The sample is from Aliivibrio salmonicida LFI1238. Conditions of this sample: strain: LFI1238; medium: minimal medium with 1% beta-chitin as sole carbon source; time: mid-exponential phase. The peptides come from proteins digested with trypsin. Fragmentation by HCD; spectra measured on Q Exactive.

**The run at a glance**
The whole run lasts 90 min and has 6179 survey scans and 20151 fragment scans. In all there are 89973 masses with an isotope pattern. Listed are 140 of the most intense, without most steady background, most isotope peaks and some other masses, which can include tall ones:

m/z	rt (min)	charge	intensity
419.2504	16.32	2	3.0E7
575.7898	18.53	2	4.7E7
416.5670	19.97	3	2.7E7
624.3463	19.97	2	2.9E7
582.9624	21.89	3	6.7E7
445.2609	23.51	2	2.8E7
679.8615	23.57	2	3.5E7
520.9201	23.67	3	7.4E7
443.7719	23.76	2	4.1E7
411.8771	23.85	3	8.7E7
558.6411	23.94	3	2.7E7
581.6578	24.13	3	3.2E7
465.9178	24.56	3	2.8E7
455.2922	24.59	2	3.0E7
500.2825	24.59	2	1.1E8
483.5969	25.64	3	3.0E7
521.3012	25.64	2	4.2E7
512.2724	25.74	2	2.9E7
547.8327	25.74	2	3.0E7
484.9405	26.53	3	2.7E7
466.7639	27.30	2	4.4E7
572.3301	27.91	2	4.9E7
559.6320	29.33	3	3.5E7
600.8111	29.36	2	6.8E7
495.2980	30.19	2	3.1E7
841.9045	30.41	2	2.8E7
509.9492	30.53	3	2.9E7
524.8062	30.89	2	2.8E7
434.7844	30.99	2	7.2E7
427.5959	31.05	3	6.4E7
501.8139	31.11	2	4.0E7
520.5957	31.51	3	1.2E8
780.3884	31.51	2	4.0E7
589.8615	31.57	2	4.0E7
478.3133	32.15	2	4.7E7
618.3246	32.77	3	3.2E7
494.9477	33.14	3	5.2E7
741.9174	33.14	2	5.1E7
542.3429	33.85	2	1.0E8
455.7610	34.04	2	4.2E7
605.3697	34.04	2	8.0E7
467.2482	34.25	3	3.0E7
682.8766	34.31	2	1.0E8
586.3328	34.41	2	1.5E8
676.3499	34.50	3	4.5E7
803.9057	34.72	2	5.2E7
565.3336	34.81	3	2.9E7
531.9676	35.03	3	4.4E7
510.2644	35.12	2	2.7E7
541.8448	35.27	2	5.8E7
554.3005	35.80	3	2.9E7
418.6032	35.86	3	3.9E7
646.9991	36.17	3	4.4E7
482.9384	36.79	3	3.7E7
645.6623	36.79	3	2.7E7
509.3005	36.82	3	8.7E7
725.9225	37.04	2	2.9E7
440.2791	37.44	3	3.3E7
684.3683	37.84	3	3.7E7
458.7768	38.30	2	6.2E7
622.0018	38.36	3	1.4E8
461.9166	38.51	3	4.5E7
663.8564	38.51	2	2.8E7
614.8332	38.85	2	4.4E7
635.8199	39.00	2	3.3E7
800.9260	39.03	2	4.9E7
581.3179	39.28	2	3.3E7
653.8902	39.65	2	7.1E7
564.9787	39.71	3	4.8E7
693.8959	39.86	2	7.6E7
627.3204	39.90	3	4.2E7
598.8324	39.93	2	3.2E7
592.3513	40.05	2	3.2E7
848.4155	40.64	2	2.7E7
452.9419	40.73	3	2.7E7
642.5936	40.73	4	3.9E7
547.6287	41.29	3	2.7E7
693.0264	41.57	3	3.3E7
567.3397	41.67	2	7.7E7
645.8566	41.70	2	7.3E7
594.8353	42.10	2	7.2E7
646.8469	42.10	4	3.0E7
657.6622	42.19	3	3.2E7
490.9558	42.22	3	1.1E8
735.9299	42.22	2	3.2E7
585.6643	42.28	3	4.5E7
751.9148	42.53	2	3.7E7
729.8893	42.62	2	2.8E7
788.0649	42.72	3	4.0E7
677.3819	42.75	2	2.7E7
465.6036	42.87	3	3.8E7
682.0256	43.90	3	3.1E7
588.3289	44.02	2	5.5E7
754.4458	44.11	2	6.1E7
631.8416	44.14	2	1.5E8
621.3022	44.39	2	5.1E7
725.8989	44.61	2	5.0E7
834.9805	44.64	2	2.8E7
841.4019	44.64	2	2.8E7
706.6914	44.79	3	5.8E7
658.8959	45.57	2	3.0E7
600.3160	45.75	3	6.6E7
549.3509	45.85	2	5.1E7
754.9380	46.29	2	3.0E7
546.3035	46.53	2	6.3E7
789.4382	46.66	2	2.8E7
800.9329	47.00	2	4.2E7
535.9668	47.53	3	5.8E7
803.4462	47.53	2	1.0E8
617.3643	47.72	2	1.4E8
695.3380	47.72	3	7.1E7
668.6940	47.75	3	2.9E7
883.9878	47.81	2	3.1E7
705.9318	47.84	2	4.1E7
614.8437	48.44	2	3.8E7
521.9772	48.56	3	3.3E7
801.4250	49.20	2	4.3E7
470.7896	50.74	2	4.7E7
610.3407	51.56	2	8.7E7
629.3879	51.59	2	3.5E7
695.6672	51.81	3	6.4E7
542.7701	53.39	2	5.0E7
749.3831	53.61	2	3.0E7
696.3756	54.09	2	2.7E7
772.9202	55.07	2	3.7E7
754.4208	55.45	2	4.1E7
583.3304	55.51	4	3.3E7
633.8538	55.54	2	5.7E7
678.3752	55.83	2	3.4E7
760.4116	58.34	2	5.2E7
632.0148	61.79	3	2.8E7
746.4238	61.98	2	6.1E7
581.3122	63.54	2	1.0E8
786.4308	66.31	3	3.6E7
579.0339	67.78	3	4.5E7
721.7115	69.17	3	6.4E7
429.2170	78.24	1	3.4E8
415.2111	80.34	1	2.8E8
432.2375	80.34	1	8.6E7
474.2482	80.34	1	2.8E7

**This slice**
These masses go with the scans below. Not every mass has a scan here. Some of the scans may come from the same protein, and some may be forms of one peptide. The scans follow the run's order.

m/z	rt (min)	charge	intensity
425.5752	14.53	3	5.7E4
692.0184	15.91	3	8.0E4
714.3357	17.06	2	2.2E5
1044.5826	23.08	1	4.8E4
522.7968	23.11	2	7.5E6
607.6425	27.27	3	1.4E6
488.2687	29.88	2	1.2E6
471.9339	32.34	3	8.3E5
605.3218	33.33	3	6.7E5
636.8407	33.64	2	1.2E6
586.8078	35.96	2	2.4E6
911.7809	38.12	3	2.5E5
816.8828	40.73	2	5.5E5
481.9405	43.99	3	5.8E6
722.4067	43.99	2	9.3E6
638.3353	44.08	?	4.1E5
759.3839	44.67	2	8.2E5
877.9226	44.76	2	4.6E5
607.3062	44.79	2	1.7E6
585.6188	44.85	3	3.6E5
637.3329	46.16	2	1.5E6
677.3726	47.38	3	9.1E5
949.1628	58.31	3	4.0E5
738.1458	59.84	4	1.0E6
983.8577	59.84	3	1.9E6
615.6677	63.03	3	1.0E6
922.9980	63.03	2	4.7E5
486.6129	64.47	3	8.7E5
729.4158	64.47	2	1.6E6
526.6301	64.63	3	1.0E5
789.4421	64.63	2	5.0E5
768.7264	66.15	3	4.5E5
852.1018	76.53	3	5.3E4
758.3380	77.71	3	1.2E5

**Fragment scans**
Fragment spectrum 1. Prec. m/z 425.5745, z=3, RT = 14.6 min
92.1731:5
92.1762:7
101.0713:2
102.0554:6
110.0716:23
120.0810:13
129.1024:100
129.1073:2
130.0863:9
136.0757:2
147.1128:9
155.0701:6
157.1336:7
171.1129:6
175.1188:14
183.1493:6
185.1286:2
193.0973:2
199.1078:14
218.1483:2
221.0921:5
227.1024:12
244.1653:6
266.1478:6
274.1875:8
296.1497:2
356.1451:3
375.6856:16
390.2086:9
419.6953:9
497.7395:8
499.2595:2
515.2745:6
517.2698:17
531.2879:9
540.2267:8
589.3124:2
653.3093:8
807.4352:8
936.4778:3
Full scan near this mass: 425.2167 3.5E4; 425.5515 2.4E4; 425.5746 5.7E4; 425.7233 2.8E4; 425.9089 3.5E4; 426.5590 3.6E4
Peaks accounted for: 175.1188 y1 +R | 274.1875 y2 +V | 807.4352 y6 | 936.4778 y7 +E | 517.2698 y8 2+ +P | 102.0554 immonium E | 120.0810 immonium F
Call: IKPEEFKEVR
ID confidence: 0.99
Source protein: Acyl carrier protein (acpP, B6EI49)

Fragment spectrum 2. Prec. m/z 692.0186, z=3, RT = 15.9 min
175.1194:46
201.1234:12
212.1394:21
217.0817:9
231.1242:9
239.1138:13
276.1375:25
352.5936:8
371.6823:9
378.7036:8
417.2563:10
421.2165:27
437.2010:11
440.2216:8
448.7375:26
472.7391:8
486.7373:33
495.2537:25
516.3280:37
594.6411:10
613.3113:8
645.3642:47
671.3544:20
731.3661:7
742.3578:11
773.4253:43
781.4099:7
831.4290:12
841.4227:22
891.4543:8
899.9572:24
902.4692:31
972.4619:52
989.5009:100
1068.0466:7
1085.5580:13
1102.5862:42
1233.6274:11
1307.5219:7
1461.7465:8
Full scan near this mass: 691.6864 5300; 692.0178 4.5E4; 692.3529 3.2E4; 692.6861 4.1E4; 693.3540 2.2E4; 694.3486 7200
Peaks accounted for: 175.1194 y1 +R | 417.2563 y3 +NK | 516.3280 y4 +V | 645.3642 y5 +E | 773.4253 y6 +Q | 902.4692 y7 +E | 989.5009 y8 +S | 495.2537 y8 2+ | 1102.5862 y9 +I | 1233.6274 y10 +M | 1461.7465 y12 +EV | 731.3661 y12 2+ | 831.4290 y14 2+ +TV | 899.9572 y15 2+ +H | 276.1375 b2 +M[+15.9949]K | 613.3113 b5 +HTV | 742.3578 b6 +E | 371.6823 b6 2+ | 841.4227 b7 +V | 421.2165 b7 2+ | 972.4619 b8 +M | 486.7373 b8 2+ | 1085.5580 b9 +I | 378.7036 y6-NH3 2+ | 891.4543 y15-NH3 2+ | 212.1394 b2-CH4SO | 201.1234 internal-TV | 217.0817 internal-SE | 239.1138 internal-HT
Call: M[+15.9949]KHTVEVMISEQEVNKR
ID confidence: 0.99
Source protein: Hypoxanthine phosphoribosyltransferase (hpt, B6ELF0)

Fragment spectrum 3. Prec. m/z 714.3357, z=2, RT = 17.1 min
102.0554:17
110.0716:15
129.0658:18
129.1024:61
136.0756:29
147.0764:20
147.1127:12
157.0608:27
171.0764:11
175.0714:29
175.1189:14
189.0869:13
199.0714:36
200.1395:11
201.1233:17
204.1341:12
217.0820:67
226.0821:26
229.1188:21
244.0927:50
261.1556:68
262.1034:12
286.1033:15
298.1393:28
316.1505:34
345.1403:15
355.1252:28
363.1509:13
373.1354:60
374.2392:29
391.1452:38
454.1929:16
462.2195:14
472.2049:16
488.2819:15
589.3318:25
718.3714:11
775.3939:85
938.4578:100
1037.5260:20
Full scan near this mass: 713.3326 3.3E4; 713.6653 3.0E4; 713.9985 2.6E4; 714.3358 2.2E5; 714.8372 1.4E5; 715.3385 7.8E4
Peaks accounted for: 147.1127 y1 +K | 204.1341 y2 +G | 261.1556 y3 +G | 374.2392 y4 +I | 488.2819 y5 +N | 589.3318 y6 +T | 718.3714 y7 +E | 775.3939 y8 +G | 938.4578 y9 +Y | 1037.5260 y10 +V | 175.0714 b2 +SS | 262.1034 b3 +S | 391.1452 b4 +E | 129.1024 y1-H2O | 157.0608 b2-H2O | 244.0927 b3-H2O | 373.1354 b4-H2O | 472.2049 b5-H2O | 147.0764 a2 | 363.1509 a4 | 189.0869 internal-SE-CO | 199.0714 internal-SE-H2O | 201.1233 internal-EV-CO | 217.0820 internal-SE | 229.1188 internal-EV | 298.1393 internal-SEV-H2O | 316.1505 internal-SEV | 345.1403 internal-ETN | 102.0554 immonium E | 136.0756 immonium Y
Call: SSSEVYGETNIGGK
ID confidence: 0.99
Source protein: Glycerol kinase (glpK, B6ER09)

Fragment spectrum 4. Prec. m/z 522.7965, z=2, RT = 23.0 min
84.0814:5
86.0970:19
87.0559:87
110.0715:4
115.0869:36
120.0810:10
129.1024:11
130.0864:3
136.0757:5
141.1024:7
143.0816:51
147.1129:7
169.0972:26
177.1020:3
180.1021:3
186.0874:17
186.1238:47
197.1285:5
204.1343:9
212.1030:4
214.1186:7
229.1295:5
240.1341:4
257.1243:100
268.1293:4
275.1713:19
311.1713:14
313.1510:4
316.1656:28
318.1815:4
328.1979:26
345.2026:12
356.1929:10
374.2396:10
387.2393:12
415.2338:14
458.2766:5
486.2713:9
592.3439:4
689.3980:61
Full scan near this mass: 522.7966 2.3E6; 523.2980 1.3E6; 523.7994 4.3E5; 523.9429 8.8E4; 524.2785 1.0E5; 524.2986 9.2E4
Peaks accounted for: 147.1129 y1 +K | 204.1343 y2 +G | 275.1713 y3 +A | 374.2396 y4 +V | 592.3439 y6 +AF | 689.3980 y7 +P | 345.2026 y7 2+ | 143.0816 b2 +AA | 257.1243 b3 +N | 356.1929 b4 +V | 129.1024 y1-H2O | 130.0864 y1-NH3 | 186.1238 y2-H2O | 115.0869 a2 | 229.1295 a3 | 328.1979 a4 | 141.1024 internal-PA-CO | 169.0972 internal-PA | 186.0874 internal-AN | 197.1285 internal-VP | 214.1186 internal-NV | 311.1713 internal-NVP | 316.1656 internal-PAF | 318.1815 internal-AFV | 415.2338 internal-VPAF | 486.2713 internal-PAFVA | 84.0814 immonium K-NH3 | 87.0559 immonium N | 120.0810 immonium F
Call: AANVPAFVAGK
ID confidence: 0.99
Source protein: DNA-binding protein HU-alpha (hupA, B6ENB2)

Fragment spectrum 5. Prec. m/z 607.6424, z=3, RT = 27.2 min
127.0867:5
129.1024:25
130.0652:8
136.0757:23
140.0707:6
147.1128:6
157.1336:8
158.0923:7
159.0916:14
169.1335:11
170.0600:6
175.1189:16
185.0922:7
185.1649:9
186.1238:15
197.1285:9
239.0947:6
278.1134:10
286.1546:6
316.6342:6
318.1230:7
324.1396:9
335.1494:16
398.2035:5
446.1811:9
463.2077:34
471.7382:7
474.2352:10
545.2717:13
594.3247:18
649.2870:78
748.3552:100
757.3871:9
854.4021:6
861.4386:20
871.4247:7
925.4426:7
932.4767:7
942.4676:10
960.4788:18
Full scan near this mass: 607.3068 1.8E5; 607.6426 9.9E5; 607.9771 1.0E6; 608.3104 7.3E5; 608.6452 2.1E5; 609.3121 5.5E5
Peaks accounted for: 175.1189 y1 +R | 335.1494 y2 +C[+57.0215] | 463.2077 y3 +Q | 649.2870 y4 +W | 748.3552 y5 +V | 861.4386 y6 +I | 932.4767 y7 +A | 960.4788 b9 | 158.0923 y1-NH3 | 318.1230 y2-NH3 | 446.1811 y3-NH3 | 316.6342 y4-NH3 2+ | 398.2035 b4-H2O | 594.3247 b6-H2O | 757.3871 b7-H2O | 871.4247 b8-H2O | 942.4676 b9-H2O | 471.7382 b9-H2O 2+ | 169.1335 internal-PV-CO | 186.1238 internal-GK | 197.1285 internal-PV | 278.1134 internal-YN | 286.1546 internal-VW | 474.2352 internal-PVYN | 545.2717 internal-PVYNA | 136.0757 immonium Y | 159.0916 immonium W
Call: ETGKPVYNAIVWQC[+57.0215]R
ID confidence: 0.99
Source protein: Glycerol kinase (glpK, B6ER09)

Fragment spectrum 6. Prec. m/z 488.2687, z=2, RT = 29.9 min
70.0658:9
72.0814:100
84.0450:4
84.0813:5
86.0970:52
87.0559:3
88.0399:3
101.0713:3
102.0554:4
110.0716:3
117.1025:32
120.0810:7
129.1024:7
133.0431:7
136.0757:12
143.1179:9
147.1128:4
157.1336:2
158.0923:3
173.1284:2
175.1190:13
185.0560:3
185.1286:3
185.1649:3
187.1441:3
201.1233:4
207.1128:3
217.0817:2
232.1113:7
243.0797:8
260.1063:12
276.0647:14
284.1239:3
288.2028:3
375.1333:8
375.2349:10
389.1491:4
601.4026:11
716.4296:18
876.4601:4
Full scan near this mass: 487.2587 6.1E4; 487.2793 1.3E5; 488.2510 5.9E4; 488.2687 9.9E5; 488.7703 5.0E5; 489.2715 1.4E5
Peaks accounted for: 175.1190 y1 +R | 288.2028 y2 +I | 375.2349 y3 +S | 601.4026 y5 +IL | 716.4296 y6 +D | 876.4601 y7 +C[+57.0215] | 260.1063 b2 +VC[+57.0215] | 375.1333 b3 +D | 158.0923 y1-NH3 | 232.1113 a2 | 173.1284 internal-LS-CO | 201.1233 internal-LS | 276.0647 internal-C[+57.0215]D | 389.1491 internal-C[+57.0215]DI | 72.0814 immonium V | 86.0970 immonium L/I | 88.0399 immonium D | 133.0431 immonium C(cam)
Call: VC[+57.0215]DILSIR
ID confidence: 0.99
Source protein: Hypoxanthine phosphoribosyltransferase (hpt, B6ELF0)

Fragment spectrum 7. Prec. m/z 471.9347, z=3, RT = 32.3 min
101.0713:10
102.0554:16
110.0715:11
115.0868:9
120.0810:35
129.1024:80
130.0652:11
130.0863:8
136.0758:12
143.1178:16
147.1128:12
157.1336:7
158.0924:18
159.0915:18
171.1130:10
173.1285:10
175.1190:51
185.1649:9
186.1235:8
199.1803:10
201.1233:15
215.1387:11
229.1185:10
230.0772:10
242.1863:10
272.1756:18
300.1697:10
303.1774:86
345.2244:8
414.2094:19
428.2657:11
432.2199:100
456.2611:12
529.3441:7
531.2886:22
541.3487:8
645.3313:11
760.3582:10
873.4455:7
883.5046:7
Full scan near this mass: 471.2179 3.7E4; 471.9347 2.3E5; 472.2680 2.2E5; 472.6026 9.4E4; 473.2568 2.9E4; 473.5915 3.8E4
Peaks accounted for: 175.1190 y1 +R | 303.1774 y3 +GA | 432.2199 y4 +E | 531.2886 y5 +V | 645.3313 y6 +N | 760.3582 y7 +D | 873.4455 y8 +L | 242.1863 b2 +IK | 428.2657 b3 +W | 541.3487 b4 +I | 883.5046 b7 +LDN | 158.0924 y1-NH3 | 414.2094 y4-H2O | 201.1233 internal-LD-CO | 229.1185 internal-LD | 230.0772 internal-DN | 272.1756 internal-WI-CO | 300.1697 internal-WI | 102.0554 immonium E | 159.0915 immonium W
Call: IKWILDNVEGAR
ID confidence: 0.98
Source protein: Glycerol kinase (glpK, B6ER09)

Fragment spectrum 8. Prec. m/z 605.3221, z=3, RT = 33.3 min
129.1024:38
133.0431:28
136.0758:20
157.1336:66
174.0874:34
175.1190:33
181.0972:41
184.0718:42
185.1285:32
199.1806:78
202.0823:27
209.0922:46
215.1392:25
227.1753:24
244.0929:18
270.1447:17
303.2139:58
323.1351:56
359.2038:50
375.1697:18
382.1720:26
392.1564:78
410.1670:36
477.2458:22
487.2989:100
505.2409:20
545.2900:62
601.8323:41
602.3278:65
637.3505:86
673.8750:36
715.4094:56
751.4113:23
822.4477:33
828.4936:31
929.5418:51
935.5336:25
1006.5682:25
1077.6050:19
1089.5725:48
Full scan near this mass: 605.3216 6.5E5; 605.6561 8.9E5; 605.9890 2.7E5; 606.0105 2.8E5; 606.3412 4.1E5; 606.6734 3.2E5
Peaks accounted for: 175.1190 y1 +R | 359.2038 y3 +PS | 487.2989 y4 +K | 602.3278 y5 +D | 715.4094 y6 +L | 828.4936 y7 +L | 929.5418 y8 +T | 1089.5725 y9 +C[+57.0215] | 545.2900 y9 2+ | 601.8323 y10 2+ +I | 637.3505 y11 2+ +A | 209.0922 b2-H2O | 323.1351 b3-H2O | 410.1670 b4-H2O | 157.1336 internal-IA-CO | 174.0874 internal-NS-CO | 184.0718 internal-NS-H2O | 185.1285 internal-IA | 199.1806 internal-LL-CO | 202.0823 internal-NS | 215.1392 internal-TL | 227.1753 internal-LL | 375.1697 internal-IC[+57.0215]T | 133.0431 immonium C(cam)
Call: EPNSIAIC[+57.0215]TLLDKPSR
ID confidence: 0.99
Source protein: Hypoxanthine phosphoribosyltransferase (hpt, B6ELF0)

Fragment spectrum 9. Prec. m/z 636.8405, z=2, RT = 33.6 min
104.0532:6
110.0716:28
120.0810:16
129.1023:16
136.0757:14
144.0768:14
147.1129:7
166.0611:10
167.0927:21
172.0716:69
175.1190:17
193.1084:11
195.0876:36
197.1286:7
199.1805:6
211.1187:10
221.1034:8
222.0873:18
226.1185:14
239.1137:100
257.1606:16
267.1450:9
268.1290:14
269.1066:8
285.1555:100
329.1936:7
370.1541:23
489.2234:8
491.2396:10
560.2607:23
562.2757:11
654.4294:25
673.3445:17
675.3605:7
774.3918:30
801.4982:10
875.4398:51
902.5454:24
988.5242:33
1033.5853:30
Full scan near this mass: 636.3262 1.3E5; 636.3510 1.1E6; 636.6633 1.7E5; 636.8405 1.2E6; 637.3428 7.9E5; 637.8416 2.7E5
Peaks accounted for: 175.1190 y1 +R | 329.1936 y3 +GP | 489.2234 y4 +C[+57.0215] | 560.2607 y5 +A | 673.3445 y6 +L | 774.3918 y7 +T | 875.4398 y8 +T | 988.5242 y9 +L | 172.0716 b2 +NG | 285.1555 b3 +L | 267.1450 b3-H2O | 268.1290 b3-NH3 | 144.0768 a2 | 257.1606 a3
Call: NGLLTTLAC[+57.0215]GPR
ID confidence: 0.99
Source protein: Glycerol kinase (glpK, B6ER09)

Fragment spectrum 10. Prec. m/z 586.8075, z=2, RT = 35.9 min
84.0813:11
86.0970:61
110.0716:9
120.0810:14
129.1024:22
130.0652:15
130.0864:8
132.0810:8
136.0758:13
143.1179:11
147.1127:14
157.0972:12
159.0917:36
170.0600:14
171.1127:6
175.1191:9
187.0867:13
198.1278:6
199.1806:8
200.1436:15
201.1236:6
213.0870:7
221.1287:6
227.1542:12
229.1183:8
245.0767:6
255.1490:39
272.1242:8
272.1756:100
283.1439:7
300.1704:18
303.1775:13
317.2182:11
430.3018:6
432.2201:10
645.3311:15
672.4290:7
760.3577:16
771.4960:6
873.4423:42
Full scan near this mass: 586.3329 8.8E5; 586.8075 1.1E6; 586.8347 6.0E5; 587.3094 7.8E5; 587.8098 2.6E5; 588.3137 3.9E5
Relative to scan 7, this peptide measures about 241.18 Da lighter. Shared peaks include scan 7's y1, y3, y4, y6, y7 and y8. Shifted by that mass: scan 7's b4 to 300.1704 (b2 here).
Peaks accounted for: 175.1191 y1 +R | 303.1775 y3 +GA | 432.2201 y4 +E | 645.3311 y6 +NV | 760.3577 y7 +D | 873.4423 y8 +L | 300.1704 b2 +WI | 272.1756 a2 | 201.1236 internal-LD-CO | 229.1183 internal-LD | 86.0970 immonium L/I | 159.0917 immonium W
Call: WILDNVEGAR
ID confidence: 0.99
Source protein: Glycerol kinase (glpK, B6ER09)
Probably mixed in: VGDEVEIIGIK, charge 2, m/z 586.33; its peaks: 147.1127 y1 | 157.0972 b2 | 272.1242 b3 | 317.2182 y3 | 430.3018 y4 | 672.4290 y6 | 771.4960 y7

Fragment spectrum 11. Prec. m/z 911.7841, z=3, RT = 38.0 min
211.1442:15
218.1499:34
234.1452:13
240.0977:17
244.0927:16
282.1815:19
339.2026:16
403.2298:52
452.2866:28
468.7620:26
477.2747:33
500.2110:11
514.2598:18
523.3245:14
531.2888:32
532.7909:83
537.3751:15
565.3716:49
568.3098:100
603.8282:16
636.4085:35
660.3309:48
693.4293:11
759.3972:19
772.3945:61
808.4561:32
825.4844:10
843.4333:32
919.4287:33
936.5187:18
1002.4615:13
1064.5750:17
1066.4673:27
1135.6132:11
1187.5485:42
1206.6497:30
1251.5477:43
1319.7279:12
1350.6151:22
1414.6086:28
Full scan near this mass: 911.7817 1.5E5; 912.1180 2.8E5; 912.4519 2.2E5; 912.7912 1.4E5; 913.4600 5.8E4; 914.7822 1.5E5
Peaks accounted for: 218.1499 y2 +AK | 403.2298 y4 +GQ | 531.2888 y5 +Q | 660.3309 y6 +E | 759.3972 y7 +V | 919.4287 y8 +C[+57.0215] | 1066.4673 y9 +M[+15.9949] | 1251.5477 y11 +GQ | 1414.6086 y12 +Y | 211.1442 b2 +IP | 452.2866 b5 +IAG | 565.3716 b6 +I | 636.4085 b7 +A | 693.4293 b8 +G | 808.4561 b9 +D | 936.5187 b10 +Q | 1064.5750 b11 +Q | 1135.6132 b12 +A | 1206.6497 b13 +A | 1319.7279 b14 +L | 514.2598 y5-NH3 | 1002.4615 y9-CH4SO | 1187.5485 y11-CH4SO | 1350.6151 y12-CH4SO | 537.3751 a6 | 244.0927 internal-DQ | 282.1815 internal-PIA | 339.2026 internal-PIAG | 523.3245 internal-PIAGIA
Call: IPIAGIAGDQQAALYGQM[+15.9949]C[+57.0215]VEQGQAK
ID confidence: 0.95
Source protein: Glycerol kinase (glpK, B6ER09)

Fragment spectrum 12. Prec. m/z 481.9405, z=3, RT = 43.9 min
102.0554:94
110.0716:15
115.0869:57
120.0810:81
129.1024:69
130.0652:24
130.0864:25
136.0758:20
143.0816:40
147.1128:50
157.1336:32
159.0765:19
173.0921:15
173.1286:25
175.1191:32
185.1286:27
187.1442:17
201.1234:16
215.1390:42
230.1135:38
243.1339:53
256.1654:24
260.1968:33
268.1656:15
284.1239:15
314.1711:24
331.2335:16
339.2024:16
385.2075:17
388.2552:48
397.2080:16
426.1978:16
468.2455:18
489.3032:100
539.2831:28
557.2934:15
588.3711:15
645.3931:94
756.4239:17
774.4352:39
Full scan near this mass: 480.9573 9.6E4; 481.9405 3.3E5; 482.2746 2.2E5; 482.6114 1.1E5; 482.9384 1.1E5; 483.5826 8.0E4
Peaks accounted for: 147.1128 y1 +K | 260.1968 y2 +L | 331.2335 y3 +A | 388.2552 y4 +G | 489.3032 y5 +T | 588.3711 y6 +V | 645.3931 y7 +G | 774.4352 y8 +E | 143.0816 b2 +AA | 256.1654 b3 +L | 385.2075 b4 +E | 557.2934 b6 +AT | 129.1024 y1-H2O | 130.0864 y1-NH3 | 756.4239 y8-H2O | 539.2831 b6-H2O | 115.0869 a2 | 157.1336 internal-AL-CO | 159.0765 internal-TG | 173.0921 internal-AT | 173.1286 internal-VT-CO | 185.1286 internal-AL | 187.1442 internal-TL-CO | 201.1234 internal-VT | 215.1390 internal-TL | 230.1135 internal-TGA | 243.1339 internal-LE | 314.1711 internal-ALE | 102.0554 immonium E
Call: AALEATLEGVTGALK
ID confidence: 0.99
Source protein: DNA-binding protein HU-alpha (hupA, B6ENB2)

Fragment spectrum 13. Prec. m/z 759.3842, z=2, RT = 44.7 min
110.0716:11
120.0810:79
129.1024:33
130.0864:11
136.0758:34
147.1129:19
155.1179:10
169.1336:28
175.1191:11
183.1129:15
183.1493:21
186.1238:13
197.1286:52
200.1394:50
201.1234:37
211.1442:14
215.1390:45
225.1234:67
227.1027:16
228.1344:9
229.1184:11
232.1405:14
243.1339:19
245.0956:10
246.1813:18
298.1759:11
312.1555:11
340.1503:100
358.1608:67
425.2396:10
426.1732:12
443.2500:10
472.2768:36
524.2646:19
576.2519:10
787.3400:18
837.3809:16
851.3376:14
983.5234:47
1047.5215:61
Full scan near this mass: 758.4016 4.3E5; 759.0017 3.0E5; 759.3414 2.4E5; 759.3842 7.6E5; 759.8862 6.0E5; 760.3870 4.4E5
Peaks accounted for: 147.1129 y1 +K | 246.1813 y2 +V | 472.2768 y4 +PE | 837.3809 y7 +SM[+15.9949]M | 1047.5215 y9 +PL | 524.2646 y9 2+ | 243.1339 b2 +EL | 358.1608 b3 +D | 129.1024 y1-H2O | 130.0864 y1-NH3 | 983.5234 y9-CH4SO | 225.1234 b2-H2O | 340.1503 b3-H2O | 215.1390 a2 | 183.1129 internal-LS-H2O | 183.1493 internal-IP-CO | 201.1234 internal-LS | 211.1442 internal-IP | 227.1027 internal-PE | 229.1184 internal-LD | 298.1759 internal-PLS | 576.2519 internal-PLSM[+15.9949]M
Call: ELDIPLSM[+15.9949]MPEVK
ID confidence: 0.55
Next best: ELDIPLSMM[+15.9949]PEVK, 0.40
Source protein: Glycerol kinase (glpK, B6ER09)

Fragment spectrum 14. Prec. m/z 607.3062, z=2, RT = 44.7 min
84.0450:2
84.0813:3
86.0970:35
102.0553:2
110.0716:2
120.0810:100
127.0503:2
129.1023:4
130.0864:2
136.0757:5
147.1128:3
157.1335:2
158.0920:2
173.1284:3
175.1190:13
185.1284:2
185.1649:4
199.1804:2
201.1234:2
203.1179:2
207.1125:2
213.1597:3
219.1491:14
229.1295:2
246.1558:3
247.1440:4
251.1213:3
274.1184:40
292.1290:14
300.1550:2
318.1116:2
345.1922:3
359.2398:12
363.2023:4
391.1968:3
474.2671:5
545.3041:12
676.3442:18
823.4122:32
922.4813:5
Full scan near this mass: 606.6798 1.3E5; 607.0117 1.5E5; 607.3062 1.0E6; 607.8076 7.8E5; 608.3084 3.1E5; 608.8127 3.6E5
Peaks accounted for: 175.1190 y1 +R | 246.1558 y2 +A | 359.2398 y3 +L | 474.2671 y4 +D | 545.3041 y5 +A | 676.3442 y6 +M | 823.4122 y7 +F | 922.4813 y8 +V | 292.1290 b3 +GSF | 391.1968 b4 +V | 158.0920 y1-NH3 | 229.1295 y2-NH3 | 127.0503 b2-H2O | 274.1184 b3-H2O | 363.2023 a4 | 157.1335 internal-LA-CO | 185.1284 internal-LA | 219.1491 internal-FV-CO | 247.1440 internal-FV | 300.1550 internal-ADL | 318.1116 internal-MAD | 86.0970 immonium L/I | 120.0810 immonium F
Call: GSFVFMADLAR
ID confidence: 0.99
Source protein: Hypoxanthine phosphoribosyltransferase (hpt, B6ELF0)

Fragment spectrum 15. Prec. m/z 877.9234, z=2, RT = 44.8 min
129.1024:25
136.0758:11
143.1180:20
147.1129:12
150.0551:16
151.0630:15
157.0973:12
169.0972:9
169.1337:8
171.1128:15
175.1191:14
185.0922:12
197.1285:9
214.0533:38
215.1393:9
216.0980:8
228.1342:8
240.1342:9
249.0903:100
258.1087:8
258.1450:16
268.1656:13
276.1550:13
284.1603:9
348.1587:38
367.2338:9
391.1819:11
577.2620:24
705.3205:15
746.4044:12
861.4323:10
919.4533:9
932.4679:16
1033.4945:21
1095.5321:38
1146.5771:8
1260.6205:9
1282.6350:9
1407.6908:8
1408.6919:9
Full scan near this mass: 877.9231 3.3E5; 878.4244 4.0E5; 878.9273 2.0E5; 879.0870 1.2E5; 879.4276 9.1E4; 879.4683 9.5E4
Peaks accounted for: 147.1129 y1 +K | 276.1550 y2 +E | 391.1819 y3 +D | 577.2620 y4 +W | 705.3205 y5 +Q | 919.4533 y7 +TL | 1033.4945 y8 +N | 1146.5771 y9 +I | 1260.6205 y10 +N | 1407.6908 y11 +F | 249.0903 b2 +TM[+15.9949] | 348.1587 b3 +V | 129.1024 y1-H2O | 258.1450 y2-H2O | 185.0922 b2-CH4SO | 284.1603 b3-CH4SO | 197.1285 internal-TL-H2O | 215.1393 internal-TL | 216.0980 internal-NT | 228.1342 internal-NI | 1408.6919 y11 13C
Call: TM[+15.9949]VFNINTLQWDEK
ID confidence: 0.99
Source protein: Glycerol kinase (glpK, B6ER09)

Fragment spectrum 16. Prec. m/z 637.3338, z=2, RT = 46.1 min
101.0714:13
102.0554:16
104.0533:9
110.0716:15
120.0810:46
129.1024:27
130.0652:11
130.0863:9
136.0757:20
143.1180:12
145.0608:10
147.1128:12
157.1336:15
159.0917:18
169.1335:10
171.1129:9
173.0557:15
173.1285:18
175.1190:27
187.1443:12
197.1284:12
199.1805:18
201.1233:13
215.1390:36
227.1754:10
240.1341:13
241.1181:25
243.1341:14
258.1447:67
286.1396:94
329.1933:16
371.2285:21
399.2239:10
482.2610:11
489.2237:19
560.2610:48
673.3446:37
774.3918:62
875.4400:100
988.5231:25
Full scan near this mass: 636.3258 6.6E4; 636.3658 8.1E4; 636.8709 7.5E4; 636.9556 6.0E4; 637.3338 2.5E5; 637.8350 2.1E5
Relative to scan 9, this peptide measures about 0.99 Da heavier. Shared peaks include scan 9's y1, y3, y4, y5, y6, y7, y8 and y9. Shifted by that mass: that scan's b2 to 173.0557, b3 to 286.1396.
Peaks accounted for: 175.1190 y1 +R | 329.1933 y3 +GP | 489.2237 y4 +C[+57.0215] | 560.2610 y5 +A | 673.3446 y6 +L | 774.3918 y7 +T | 875.4400 y8 +T | 988.5231 y9 +L | 173.0557 b2 +N[+0.9840]G | 286.1396 b3 +L | 399.2239 b4 +L | 482.2610 b5-H2O | 145.0608 a2 | 258.1447 a3 | 371.2285 a4 | 143.1180 internal-GL-CO | 171.1129 internal-GL | 187.1443 internal-LT-CO | 197.1284 internal-LT-H2O | 199.1805 internal-LL-CO | 215.1390 internal-LT | 227.1754 internal-LL
Call: N[+0.9840]GLLTTLAC[+57.0215]GPR
ID confidence: 0.98
Source protein: Glycerol kinase (glpK, B6ER09)

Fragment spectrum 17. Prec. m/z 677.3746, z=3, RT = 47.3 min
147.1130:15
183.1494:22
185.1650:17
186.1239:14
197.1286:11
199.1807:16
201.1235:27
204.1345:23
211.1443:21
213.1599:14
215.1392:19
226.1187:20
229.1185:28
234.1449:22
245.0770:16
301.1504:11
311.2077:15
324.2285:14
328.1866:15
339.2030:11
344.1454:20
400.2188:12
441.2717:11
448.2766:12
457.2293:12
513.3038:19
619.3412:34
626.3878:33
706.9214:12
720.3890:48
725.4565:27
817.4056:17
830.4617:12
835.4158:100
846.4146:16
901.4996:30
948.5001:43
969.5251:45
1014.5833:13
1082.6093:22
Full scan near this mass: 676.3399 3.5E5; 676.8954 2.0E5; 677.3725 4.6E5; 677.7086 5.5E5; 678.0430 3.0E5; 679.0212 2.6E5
Peaks accounted for: 147.1130 y1 +K | 234.1449 y2 +S | 448.2766 y4 +TL | 619.3412 y6 +GN | 720.3890 y7 +T | 835.4158 y8 +D | 948.5001 y9 +I | 186.1239 b2 +GK | 301.1504 b3 +D | 400.2188 b4 +V | 513.3038 b5 +L | 626.3878 b6 +L | 725.4565 b7 +V | 969.5251 b9 +ED | 1082.6093 b10 +I | 817.4056 y8-H2O | 185.1650 internal-VL-CO | 197.1286 internal-TL-H2O | 201.1235 internal-LS | 213.1599 internal-VL | 215.1392 internal-TL | 229.1185 internal-VE | 245.0770 internal-ED | 328.1866 internal-DVL | 344.1454 internal-VED | 441.2717 internal-DVLL | 457.2293 internal-LVED
Call: GKDVLLVEDIIDTGNTLSK
ID confidence: 0.99
Source protein: Hypoxanthine phosphoribosyltransferase (hpt, B6ELF0)

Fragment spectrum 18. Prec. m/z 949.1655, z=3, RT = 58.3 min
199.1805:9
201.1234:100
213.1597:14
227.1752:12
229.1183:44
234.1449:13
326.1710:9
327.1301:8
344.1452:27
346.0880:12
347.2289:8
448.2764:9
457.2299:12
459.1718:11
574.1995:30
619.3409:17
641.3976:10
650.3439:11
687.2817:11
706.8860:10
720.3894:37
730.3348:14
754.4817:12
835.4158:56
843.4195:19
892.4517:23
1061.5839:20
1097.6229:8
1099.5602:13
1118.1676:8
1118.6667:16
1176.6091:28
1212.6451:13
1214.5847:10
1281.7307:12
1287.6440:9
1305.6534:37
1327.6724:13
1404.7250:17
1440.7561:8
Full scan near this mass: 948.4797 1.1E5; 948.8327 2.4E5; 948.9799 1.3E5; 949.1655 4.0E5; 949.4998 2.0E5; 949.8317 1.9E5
Peaks accounted for: 234.1449 y2 +SK | 347.2289 y3 +L | 448.2764 y4 +T | 619.3409 y6 +GN | 720.3894 y7 +T | 835.4158 y8 +D | 1061.5839 y10 +II | 1176.6091 y11 +D | 1305.6534 y12 +E | 1404.7250 y13 +V | 229.1183 b2 +DL | 344.1452 b3 +D | 459.1718 b4 +D | 574.1995 b5 +D | 687.2817 b6 +I | 1214.5847 b11 | 1327.6724 b12 +L | 1440.7561 b13 +L | 892.4517 b16 2+ +VED | 1287.6440 y12-H2O | 201.1234 a2 | 199.1805 internal-LL-CO | 213.1597 internal-VL | 227.1752 internal-LL | 346.0880 internal-DDD | 457.2299 internal-LVED
Call: DLDDDIKGKDVLLVEDIIDTGNTLSK with an M+1 precursor
ID confidence: 0.99
Source protein: Hypoxanthine phosphoribosyltransferase (hpt, B6ELF0)

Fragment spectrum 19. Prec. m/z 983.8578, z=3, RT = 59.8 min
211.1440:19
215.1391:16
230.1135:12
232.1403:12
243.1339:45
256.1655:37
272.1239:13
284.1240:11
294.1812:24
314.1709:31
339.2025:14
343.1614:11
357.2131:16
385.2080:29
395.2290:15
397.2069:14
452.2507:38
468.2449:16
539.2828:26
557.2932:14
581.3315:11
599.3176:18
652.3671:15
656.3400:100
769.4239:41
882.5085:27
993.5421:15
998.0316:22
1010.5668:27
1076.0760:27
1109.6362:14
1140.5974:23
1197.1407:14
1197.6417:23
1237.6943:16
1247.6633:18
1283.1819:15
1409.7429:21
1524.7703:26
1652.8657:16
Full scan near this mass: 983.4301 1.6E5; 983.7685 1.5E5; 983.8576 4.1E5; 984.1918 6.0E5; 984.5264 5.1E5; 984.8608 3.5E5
Against scan 12, this peptide measures about 1505.75 Da heavier. Shared peaks include scan 12's b3, b4 and b6. Shifted by that mass: that scan's y1 to 1652.8657 (y15 here).
Peaks accounted for: 294.1812 y2 +FK | 395.2290 y3 +T | 452.2507 y4 +G | 599.3176 y5 +F | 656.3400 y6 +G | 769.4239 y7 +I | 882.5085 y8 +L | 1010.5668 y9 +Q | 1109.6362 y10 +V | 1237.6943 y11 +Q | 1409.7429 y13 +GD | 1524.7703 y14 +D | 1652.8657 y15 +K | 998.0316 y19 2+ | 1076.0760 y21 2+ +GV | 1140.5974 y22 2+ +E | 1197.1407 y23 2+ +L | 1247.6633 y24 2+ +T | 1283.1819 y25 2+ +A | 256.1655 b3 +AAL | 385.2080 b4 +E | 557.2932 b6 +AT | 993.5421 y9-NH3 | 539.2828 b6-H2O | 652.3671 b7-H2O | 357.2131 a4 | 215.1391 internal-TL | 230.1135 internal-TGA | 243.1339 internal-LE | 314.1709 internal-ALE | 343.1614 internal-DQV | 1197.6417 y23 2+ 13C
Call: AALEATLEGVTGALKDGDQVQLIGFGTFK
ID confidence: 0.99
Source protein: DNA-binding protein HU-alpha (hupA, B6ENB2)

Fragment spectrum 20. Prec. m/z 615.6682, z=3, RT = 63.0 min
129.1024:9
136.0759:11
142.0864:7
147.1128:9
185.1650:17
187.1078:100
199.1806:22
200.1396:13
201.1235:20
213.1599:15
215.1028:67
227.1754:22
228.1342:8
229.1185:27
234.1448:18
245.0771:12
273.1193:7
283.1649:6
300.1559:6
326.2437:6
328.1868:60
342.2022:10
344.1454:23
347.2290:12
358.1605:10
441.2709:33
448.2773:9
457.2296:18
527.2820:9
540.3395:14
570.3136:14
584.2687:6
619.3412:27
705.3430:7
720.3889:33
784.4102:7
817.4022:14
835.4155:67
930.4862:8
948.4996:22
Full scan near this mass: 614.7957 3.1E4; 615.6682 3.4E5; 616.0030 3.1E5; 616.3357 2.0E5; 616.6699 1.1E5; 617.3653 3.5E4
Relative to scan 17, this peptide measures about 185.12 Da lighter. The peaks in common include that scan's y1, y2, y4, y6, y7, y8 and y9. Shifted by that mass: that scan's b4 to 215.1028 (b2 here), b5 to 328.1868 (b3 here), b6 to 441.2709 (b4 here), b7 to 540.3395 (b5 here), b9 to 784.4102 (b7 here).
Peaks accounted for: 147.1128 y1 +K | 234.1448 y2 +S | 347.2290 y3 +L | 448.2773 y4 +T | 619.3412 y6 +GN | 720.3889 y7 +T | 835.4155 y8 +D | 948.4996 y9 +I | 215.1028 b2 +DV | 328.1868 b3 +L | 441.2709 b4 +L | 540.3395 b5 +V | 784.4102 b7 +ED | 129.1024 y1-H2O | 817.4022 y8-H2O | 930.4862 y9-H2O | 187.1078 a2 | 185.1650 internal-VL-CO | 199.1806 internal-LL-CO | 201.1235 internal-LS | 213.1599 internal-VL | 227.1754 internal-LL | 229.1185 internal-VE | 245.0771 internal-ED | 273.1193 internal-TGN | 326.2437 internal-VLL | 342.2022 internal-LVE | 344.1454 internal-VED | 358.1605 internal-EDI | 457.2296 internal-LVED
Call: DVLLVEDIIDTGNTLSK
ID confidence: 0.99
Source protein: Hypoxanthine phosphoribosyltransferase (hpt, B6ELF0)

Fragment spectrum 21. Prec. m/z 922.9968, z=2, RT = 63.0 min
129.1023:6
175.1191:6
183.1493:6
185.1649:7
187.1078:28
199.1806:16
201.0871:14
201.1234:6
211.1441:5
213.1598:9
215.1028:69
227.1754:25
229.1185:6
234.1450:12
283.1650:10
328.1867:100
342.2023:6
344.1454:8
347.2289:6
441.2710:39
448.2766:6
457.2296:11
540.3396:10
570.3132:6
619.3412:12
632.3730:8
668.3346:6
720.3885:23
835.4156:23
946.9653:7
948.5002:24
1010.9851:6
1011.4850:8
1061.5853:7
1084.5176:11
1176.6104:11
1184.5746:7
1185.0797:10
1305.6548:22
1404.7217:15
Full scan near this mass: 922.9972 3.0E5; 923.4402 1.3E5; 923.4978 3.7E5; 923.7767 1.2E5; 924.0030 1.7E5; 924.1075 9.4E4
Same neutral mass as scan 20, in a different charge state and at about the same time. Shared peaks include that scan's b5, y2, y3, y4, y6, y7, y8 and y9.
Peaks accounted for: 234.1450 y2 +SK | 347.2289 y3 +L | 448.2766 y4 +T | 619.3412 y6 +GN | 720.3885 y7 +T | 835.4156 y8 +D | 948.5002 y9 +I | 1061.5853 y10 +I | 1176.6104 y11 +D | 1305.6548 y12 +E | 1404.7217 y13 +V | 215.1028 b2 +DV | 328.1867 b3 +L | 441.2710 b4 +L | 540.3396 b5 +V | 129.1023 y1-H2O | 187.1078 a2 | 185.1649 internal-VL-CO | 199.1806 internal-LL-CO | 201.1234 internal-LS | 213.1598 internal-VL | 227.1754 internal-LL | 229.1185 internal-VE | 342.2023 internal-LVE | 344.1454 internal-VED | 457.2296 internal-LVED
Call: DVLLVEDIIDTGNTLSK
ID confidence: 0.99
Source protein: Hypoxanthine phosphoribosyltransferase (hpt, B6ELF0)

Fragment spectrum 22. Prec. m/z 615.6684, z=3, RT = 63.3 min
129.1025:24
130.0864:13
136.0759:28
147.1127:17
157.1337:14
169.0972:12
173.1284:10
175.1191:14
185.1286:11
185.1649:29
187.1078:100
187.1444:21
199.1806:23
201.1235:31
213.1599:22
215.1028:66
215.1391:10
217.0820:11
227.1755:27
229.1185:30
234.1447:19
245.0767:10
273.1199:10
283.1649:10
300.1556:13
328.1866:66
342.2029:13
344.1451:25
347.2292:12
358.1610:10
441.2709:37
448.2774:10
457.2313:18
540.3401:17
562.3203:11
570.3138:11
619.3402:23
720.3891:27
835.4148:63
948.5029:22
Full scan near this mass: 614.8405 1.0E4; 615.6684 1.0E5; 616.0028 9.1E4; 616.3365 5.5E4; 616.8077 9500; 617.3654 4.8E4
The same precursor as scan 20 and at about the same time. Shared peaks include scan 20's y1, y2, y3, y4, y6, y7, y8 and y9.
Peaks accounted for: 147.1127 y1 +K | 234.1447 y2 +S | 347.2292 y3 +L | 448.2774 y4 +T | 562.3203 y5 +N | 619.3402 y6 +G | 720.3891 y7 +T | 835.4148 y8 +D | 948.5029 y9 +I | 215.1028 b2 +DV | 328.1866 b3 +L | 441.2709 b4 +L | 540.3401 b5 +V | 129.1025 y1-H2O | 130.0864 y1-NH3 | 187.1078 a2 | 173.1284 internal-LS-CO | 185.1649 internal-VL-CO | 187.1444 internal-TL-CO | 199.1806 internal-LL-CO | 201.1235 internal-LS | 213.1599 internal-VL | 215.1391 internal-TL | 217.0820 internal-DT | 227.1755 internal-LL | 229.1185 internal-VE | 245.0767 internal-ED | 273.1199 internal-TGN | 342.2029 internal-LVE | 344.1451 internal-VED | 358.1610 internal-EDI | 457.2313 internal-LVED
Call: DVLLVEDIIDTGNTLSK
ID confidence: 0.99
Source protein: Hypoxanthine phosphoribosyltransferase (hpt, B6ELF0)

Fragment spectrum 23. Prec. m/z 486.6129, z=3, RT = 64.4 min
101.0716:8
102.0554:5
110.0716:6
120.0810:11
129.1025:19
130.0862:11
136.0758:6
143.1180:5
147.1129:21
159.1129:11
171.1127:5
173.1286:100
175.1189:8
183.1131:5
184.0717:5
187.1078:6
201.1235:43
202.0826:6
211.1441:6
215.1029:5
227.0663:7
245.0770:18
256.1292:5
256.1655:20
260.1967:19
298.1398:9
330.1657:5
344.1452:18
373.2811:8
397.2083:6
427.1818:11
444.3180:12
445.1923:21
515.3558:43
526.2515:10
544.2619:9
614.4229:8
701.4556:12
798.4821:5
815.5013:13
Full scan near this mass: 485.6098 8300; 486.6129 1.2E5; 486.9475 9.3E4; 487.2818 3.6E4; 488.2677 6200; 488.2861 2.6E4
Peaks accounted for: 147.1129 y1 +K | 260.1967 y2 +L | 373.2811 y3 +L | 444.3180 y4 +A | 515.3558 y5 +A | 614.4229 y6 +V | 701.4556 y7 +S | 815.5013 y8 +N | 201.1235 b2 +TV | 330.1657 b3 +E | 445.1923 b4 +D | 544.2619 b5 +V | 129.1025 y1-H2O | 130.0862 y1-NH3 | 183.1131 b2-H2O | 427.1818 b4-H2O | 526.2515 b5-H2O | 173.1286 a2 | 143.1180 internal-VA-CO | 159.1129 internal-SV-CO | 171.1127 internal-VA | 184.0717 internal-NS-H2O | 187.1078 internal-SV | 202.0826 internal-NS | 215.1029 internal-DV | 227.0663 internal-ED-H2O | 245.0770 internal-ED | 256.1655 internal-AAL | 344.1452 internal-VED | 102.0554 immonium E
Call: TVEDVVNSVAALLK
ID confidence: 0.99
Source protein: Acyl carrier protein (acpP, B6EI49)

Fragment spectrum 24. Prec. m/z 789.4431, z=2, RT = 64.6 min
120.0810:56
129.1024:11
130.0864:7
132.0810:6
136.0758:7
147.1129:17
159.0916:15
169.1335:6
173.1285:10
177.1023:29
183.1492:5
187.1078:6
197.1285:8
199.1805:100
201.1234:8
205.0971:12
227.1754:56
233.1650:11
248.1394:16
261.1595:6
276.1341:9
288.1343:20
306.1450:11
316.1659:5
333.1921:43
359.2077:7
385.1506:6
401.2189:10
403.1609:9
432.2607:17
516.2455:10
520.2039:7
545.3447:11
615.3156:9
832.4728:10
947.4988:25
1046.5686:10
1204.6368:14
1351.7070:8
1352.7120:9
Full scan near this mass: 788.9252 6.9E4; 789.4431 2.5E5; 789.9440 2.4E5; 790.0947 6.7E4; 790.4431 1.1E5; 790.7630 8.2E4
Peaks accounted for: 147.1129 y1 +K | 333.1921 y2 +W | 432.2607 y3 +V | 545.3447 y4 +L | 832.4728 y6 +TW | 947.4988 y7 +D | 1046.5686 y8 +V | 1204.6368 y10 +GT | 1351.7070 y11 +F | 227.1754 b2 +LL | 129.1024 y1-H2O | 130.0864 y1-NH3 | 316.1659 y2-NH3 | 199.1805 a2 | 173.1285 internal-TV-CO | 177.1023 internal-FG-CO | 201.1234 internal-TV | 205.0971 internal-FG | 233.1650 internal-LF-CO | 261.1595 internal-LF | 288.1343 internal-TW | 306.1450 internal-FGT | 385.1506 internal-DTW-H2O | 401.2189 internal-TWL | 403.1609 internal-DTW | 516.2455 internal-DTWL | 120.0810 immonium F | 159.0916 immonium W | 1352.7120 y11 13C
Call: LLFGTVDTWLVWK
ID confidence: 0.99
Source protein: Glycerol kinase (glpK, B6ER09)

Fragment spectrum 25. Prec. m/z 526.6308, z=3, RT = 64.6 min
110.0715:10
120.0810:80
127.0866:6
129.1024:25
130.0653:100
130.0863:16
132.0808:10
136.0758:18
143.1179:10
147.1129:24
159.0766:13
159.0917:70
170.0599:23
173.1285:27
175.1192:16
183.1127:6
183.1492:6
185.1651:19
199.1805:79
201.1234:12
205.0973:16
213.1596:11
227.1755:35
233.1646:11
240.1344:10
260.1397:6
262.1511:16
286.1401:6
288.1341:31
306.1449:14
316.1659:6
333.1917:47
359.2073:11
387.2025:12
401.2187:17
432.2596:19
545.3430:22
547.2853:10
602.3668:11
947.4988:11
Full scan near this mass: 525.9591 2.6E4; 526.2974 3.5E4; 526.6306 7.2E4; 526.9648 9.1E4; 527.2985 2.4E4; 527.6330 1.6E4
Same neutral mass as scan 24, at another charge and at about the same time. The peaks in common include that scan's b2, y1, y2, y3, y4 and y7.
Peaks accounted for: 147.1129 y1 +K | 333.1917 y2 +W | 432.2596 y3 +V | 545.3430 y4 +L | 947.4988 y7 +DTW | 227.1755 b2 +LL | 129.1024 y1-H2O | 130.0863 y1-NH3 | 316.1659 y2-NH3 | 199.1805 a2 | 159.0766 internal-GT | 173.1285 internal-TV-CO | 183.1127 internal-TV-H2O | 185.1651 internal-LV-CO | 201.1234 internal-TV | 205.0973 internal-FG | 213.1596 internal-LV | 260.1397 internal-TW-CO | 288.1341 internal-TW | 306.1449 internal-FGT | 401.2187 internal-TWL | 120.0810 immonium F | 159.0917 immonium W
Call: LLFGTVDTWLVWK
ID confidence: 0.99
Source protein: Glycerol kinase (glpK, B6ER09)

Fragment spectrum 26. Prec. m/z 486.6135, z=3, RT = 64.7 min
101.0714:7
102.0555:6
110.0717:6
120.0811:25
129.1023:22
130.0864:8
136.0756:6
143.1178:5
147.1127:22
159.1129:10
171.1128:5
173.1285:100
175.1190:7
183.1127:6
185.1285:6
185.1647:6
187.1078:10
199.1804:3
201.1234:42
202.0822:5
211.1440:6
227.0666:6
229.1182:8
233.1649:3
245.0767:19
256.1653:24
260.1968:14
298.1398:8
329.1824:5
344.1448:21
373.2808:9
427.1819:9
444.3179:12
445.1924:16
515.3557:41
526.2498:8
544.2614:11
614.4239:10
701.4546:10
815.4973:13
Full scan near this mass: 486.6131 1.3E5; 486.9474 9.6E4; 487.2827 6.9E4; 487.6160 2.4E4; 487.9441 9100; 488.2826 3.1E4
The same precursor as scan 23 and at about the same time. Shared peaks include that scan's y1, y2, y3, y4, y5, y6, y7 and y8.
Peaks accounted for: 147.1127 y1 +K | 260.1968 y2 +L | 373.2808 y3 +L | 444.3179 y4 +A | 515.3557 y5 +A | 614.4239 y6 +V | 701.4546 y7 +S | 815.4973 y8 +N | 201.1234 b2 +TV | 445.1924 b4 +ED | 544.2614 b5 +V | 129.1023 y1-H2O | 130.0864 y1-NH3 | 183.1127 b2-H2O | 427.1819 b4-H2O | 526.2498 b5-H2O | 173.1285 a2 | 143.1178 internal-VA-CO | 159.1129 internal-SV-CO | 171.1128 internal-VA | 185.1285 internal-AL | 187.1078 internal-SV | 202.0822 internal-NS | 227.0666 internal-ED-H2O | 229.1182 internal-VE | 245.0767 internal-ED | 256.1653 internal-AAL | 329.1824 internal-SVAA | 344.1448 internal-VED | 102.0555 immonium E
Call: TVEDVVNSVAALLK
ID confidence: 0.99
Source protein: Acyl carrier protein (acpP, B6EI49)

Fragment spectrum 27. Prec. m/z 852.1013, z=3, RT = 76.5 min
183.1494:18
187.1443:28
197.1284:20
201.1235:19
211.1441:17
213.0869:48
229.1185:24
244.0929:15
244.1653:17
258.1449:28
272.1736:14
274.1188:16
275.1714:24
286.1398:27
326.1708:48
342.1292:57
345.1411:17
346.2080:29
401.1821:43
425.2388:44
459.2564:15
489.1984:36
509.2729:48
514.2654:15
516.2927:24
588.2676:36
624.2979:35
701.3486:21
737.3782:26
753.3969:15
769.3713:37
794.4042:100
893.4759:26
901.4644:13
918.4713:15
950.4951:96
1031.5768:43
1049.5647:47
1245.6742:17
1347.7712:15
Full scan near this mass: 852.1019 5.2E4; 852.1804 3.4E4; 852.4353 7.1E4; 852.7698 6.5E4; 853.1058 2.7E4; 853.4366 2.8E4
Peaks accounted for: 275.1714 y2 +QK | 346.2080 y3 +A | 509.2729 y4 +Y | 624.2979 y5 +D | 737.3782 y6 +I | 794.4042 y7 +G | 893.4759 y8 +V | 950.4951 y9 +G | 1049.5647 y10 +V | 401.1821 b3 +VDW | 514.2654 b4 +L | 918.4713 b8 | 258.1449 y2-NH3 | 183.1494 internal-IP-CO | 201.1235 internal-SI | 211.1441 internal-IP | 213.0869 internal-PD | 229.1185 internal-ID | 286.1398 internal-GID | 326.1708 internal-IPD | 342.1292 internal-PDE | 489.1984 internal-PDEF | 588.2676 internal-PDEFV
Call: VDWLGFSIPDEFVVGVGIDYAQK
ID confidence: 0.99
Source protein: Hypoxanthine phosphoribosyltransferase (hpt, B6ELF0)

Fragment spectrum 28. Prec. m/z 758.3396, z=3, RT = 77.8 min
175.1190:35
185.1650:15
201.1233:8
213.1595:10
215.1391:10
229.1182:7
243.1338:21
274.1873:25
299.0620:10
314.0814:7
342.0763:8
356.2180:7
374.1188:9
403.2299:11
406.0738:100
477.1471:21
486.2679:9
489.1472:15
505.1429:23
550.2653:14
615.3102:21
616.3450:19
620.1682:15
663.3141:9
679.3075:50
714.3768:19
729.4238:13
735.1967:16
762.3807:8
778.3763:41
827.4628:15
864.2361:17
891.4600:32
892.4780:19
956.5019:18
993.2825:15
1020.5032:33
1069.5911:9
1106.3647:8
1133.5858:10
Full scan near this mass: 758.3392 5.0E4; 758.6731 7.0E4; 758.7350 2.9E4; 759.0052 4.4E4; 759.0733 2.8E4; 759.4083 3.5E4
Peaks accounted for: no ion series assigned
Call: unknown

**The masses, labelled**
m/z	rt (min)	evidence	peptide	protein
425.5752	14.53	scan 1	IKPEEFKEVR	acpP
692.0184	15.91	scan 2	M[+15.9949]KHTVEVMISEQEVNKR	hpt
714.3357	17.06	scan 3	SSSEVYGETNIGGK	glpK
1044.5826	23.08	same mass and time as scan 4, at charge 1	AANVPAFVAGK	hupA
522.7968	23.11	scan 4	AANVPAFVAGK	hupA
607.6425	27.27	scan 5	ETGKPVYNAIVWQC[+57.0215]R	glpK
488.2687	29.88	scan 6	VC[+57.0215]DILSIR	hpt
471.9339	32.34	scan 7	IKWILDNVEGAR	glpK
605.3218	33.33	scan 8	EPNSIAIC[+57.0215]TLLDKPSR	hpt
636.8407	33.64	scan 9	NGLLTTLAC[+57.0215]GPR	glpK
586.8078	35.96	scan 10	WILDNVEGAR	glpK
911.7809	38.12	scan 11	IPIAGIAGDQQAALYGQM[+15.9949]C[+57.0215]VEQGQAK	glpK
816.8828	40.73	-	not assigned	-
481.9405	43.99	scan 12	AALEATLEGVTGALK	hupA
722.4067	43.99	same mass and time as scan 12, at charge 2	AALEATLEGVTGALK	hupA
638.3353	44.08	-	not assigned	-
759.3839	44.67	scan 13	ELDIPLSM[+15.9949]MPEVK (site uncertain)	glpK
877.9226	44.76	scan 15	TM[+15.9949]VFNINTLQWDEK	glpK
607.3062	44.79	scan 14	GSFVFMADLAR	hpt
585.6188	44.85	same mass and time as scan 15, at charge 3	TM[+15.9949]VFNINTLQWDEK	glpK
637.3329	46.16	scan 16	N[+0.9840]GLLTTLAC[+57.0215]GPR	glpK
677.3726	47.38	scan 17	GKDVLLVEDIIDTGNTLSK	hpt
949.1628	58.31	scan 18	DLDDDIKGKDVLLVEDIIDTGNTLSK with an M+1 precursor	hpt
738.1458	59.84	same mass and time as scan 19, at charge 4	AALEATLEGVTGALKDGDQVQLIGFGTFK	hupA
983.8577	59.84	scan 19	AALEATLEGVTGALKDGDQVQLIGFGTFK	hupA
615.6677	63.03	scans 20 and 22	DVLLVEDIIDTGNTLSK	hpt
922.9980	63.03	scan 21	DVLLVEDIIDTGNTLSK	hpt
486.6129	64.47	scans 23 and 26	TVEDVVNSVAALLK	acpP
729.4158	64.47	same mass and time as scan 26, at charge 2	TVEDVVNSVAALLK	acpP
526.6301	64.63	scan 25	LLFGTVDTWLVWK	glpK
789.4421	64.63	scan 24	LLFGTVDTWLVWK	glpK
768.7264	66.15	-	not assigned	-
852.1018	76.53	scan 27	VDWLGFSIPDEFVVGVGIDYAQK	hpt
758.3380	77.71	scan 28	not assigned	-

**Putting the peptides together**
- Scans 1, 23 and 26: 2 peptides of Acyl carrier protein (acpP, B6EI49). These scans cover residues 60-83 of its 83 residues.
- Scans 2, 6, 8, 14, 17, 18, 20, 21, 22 and 27: 8 peptides of Hypoxanthine phosphoribosyltransferase (hpt, B6ELF0). These scans cover residues 1-17, 43-53, 84-133 and 140-162 of its 176 residues.
- Scans 3, 5, 7, 9, 10, 11, 13, 15, 16, 24 and 25: 9 peptides of Glycerol kinase (glpK, B6ER09). These scans cover residues 93-107, 142-153, 161-173, 190-203, 207-233, 238-263 and 285-296 of its 504 residues.
- Scans 4, 12 and 19: 3 peptides of DNA-binding protein HU-alpha (hupA, B6ENB2). These scans cover residues 23-51 and 73-83 of its 90 residues.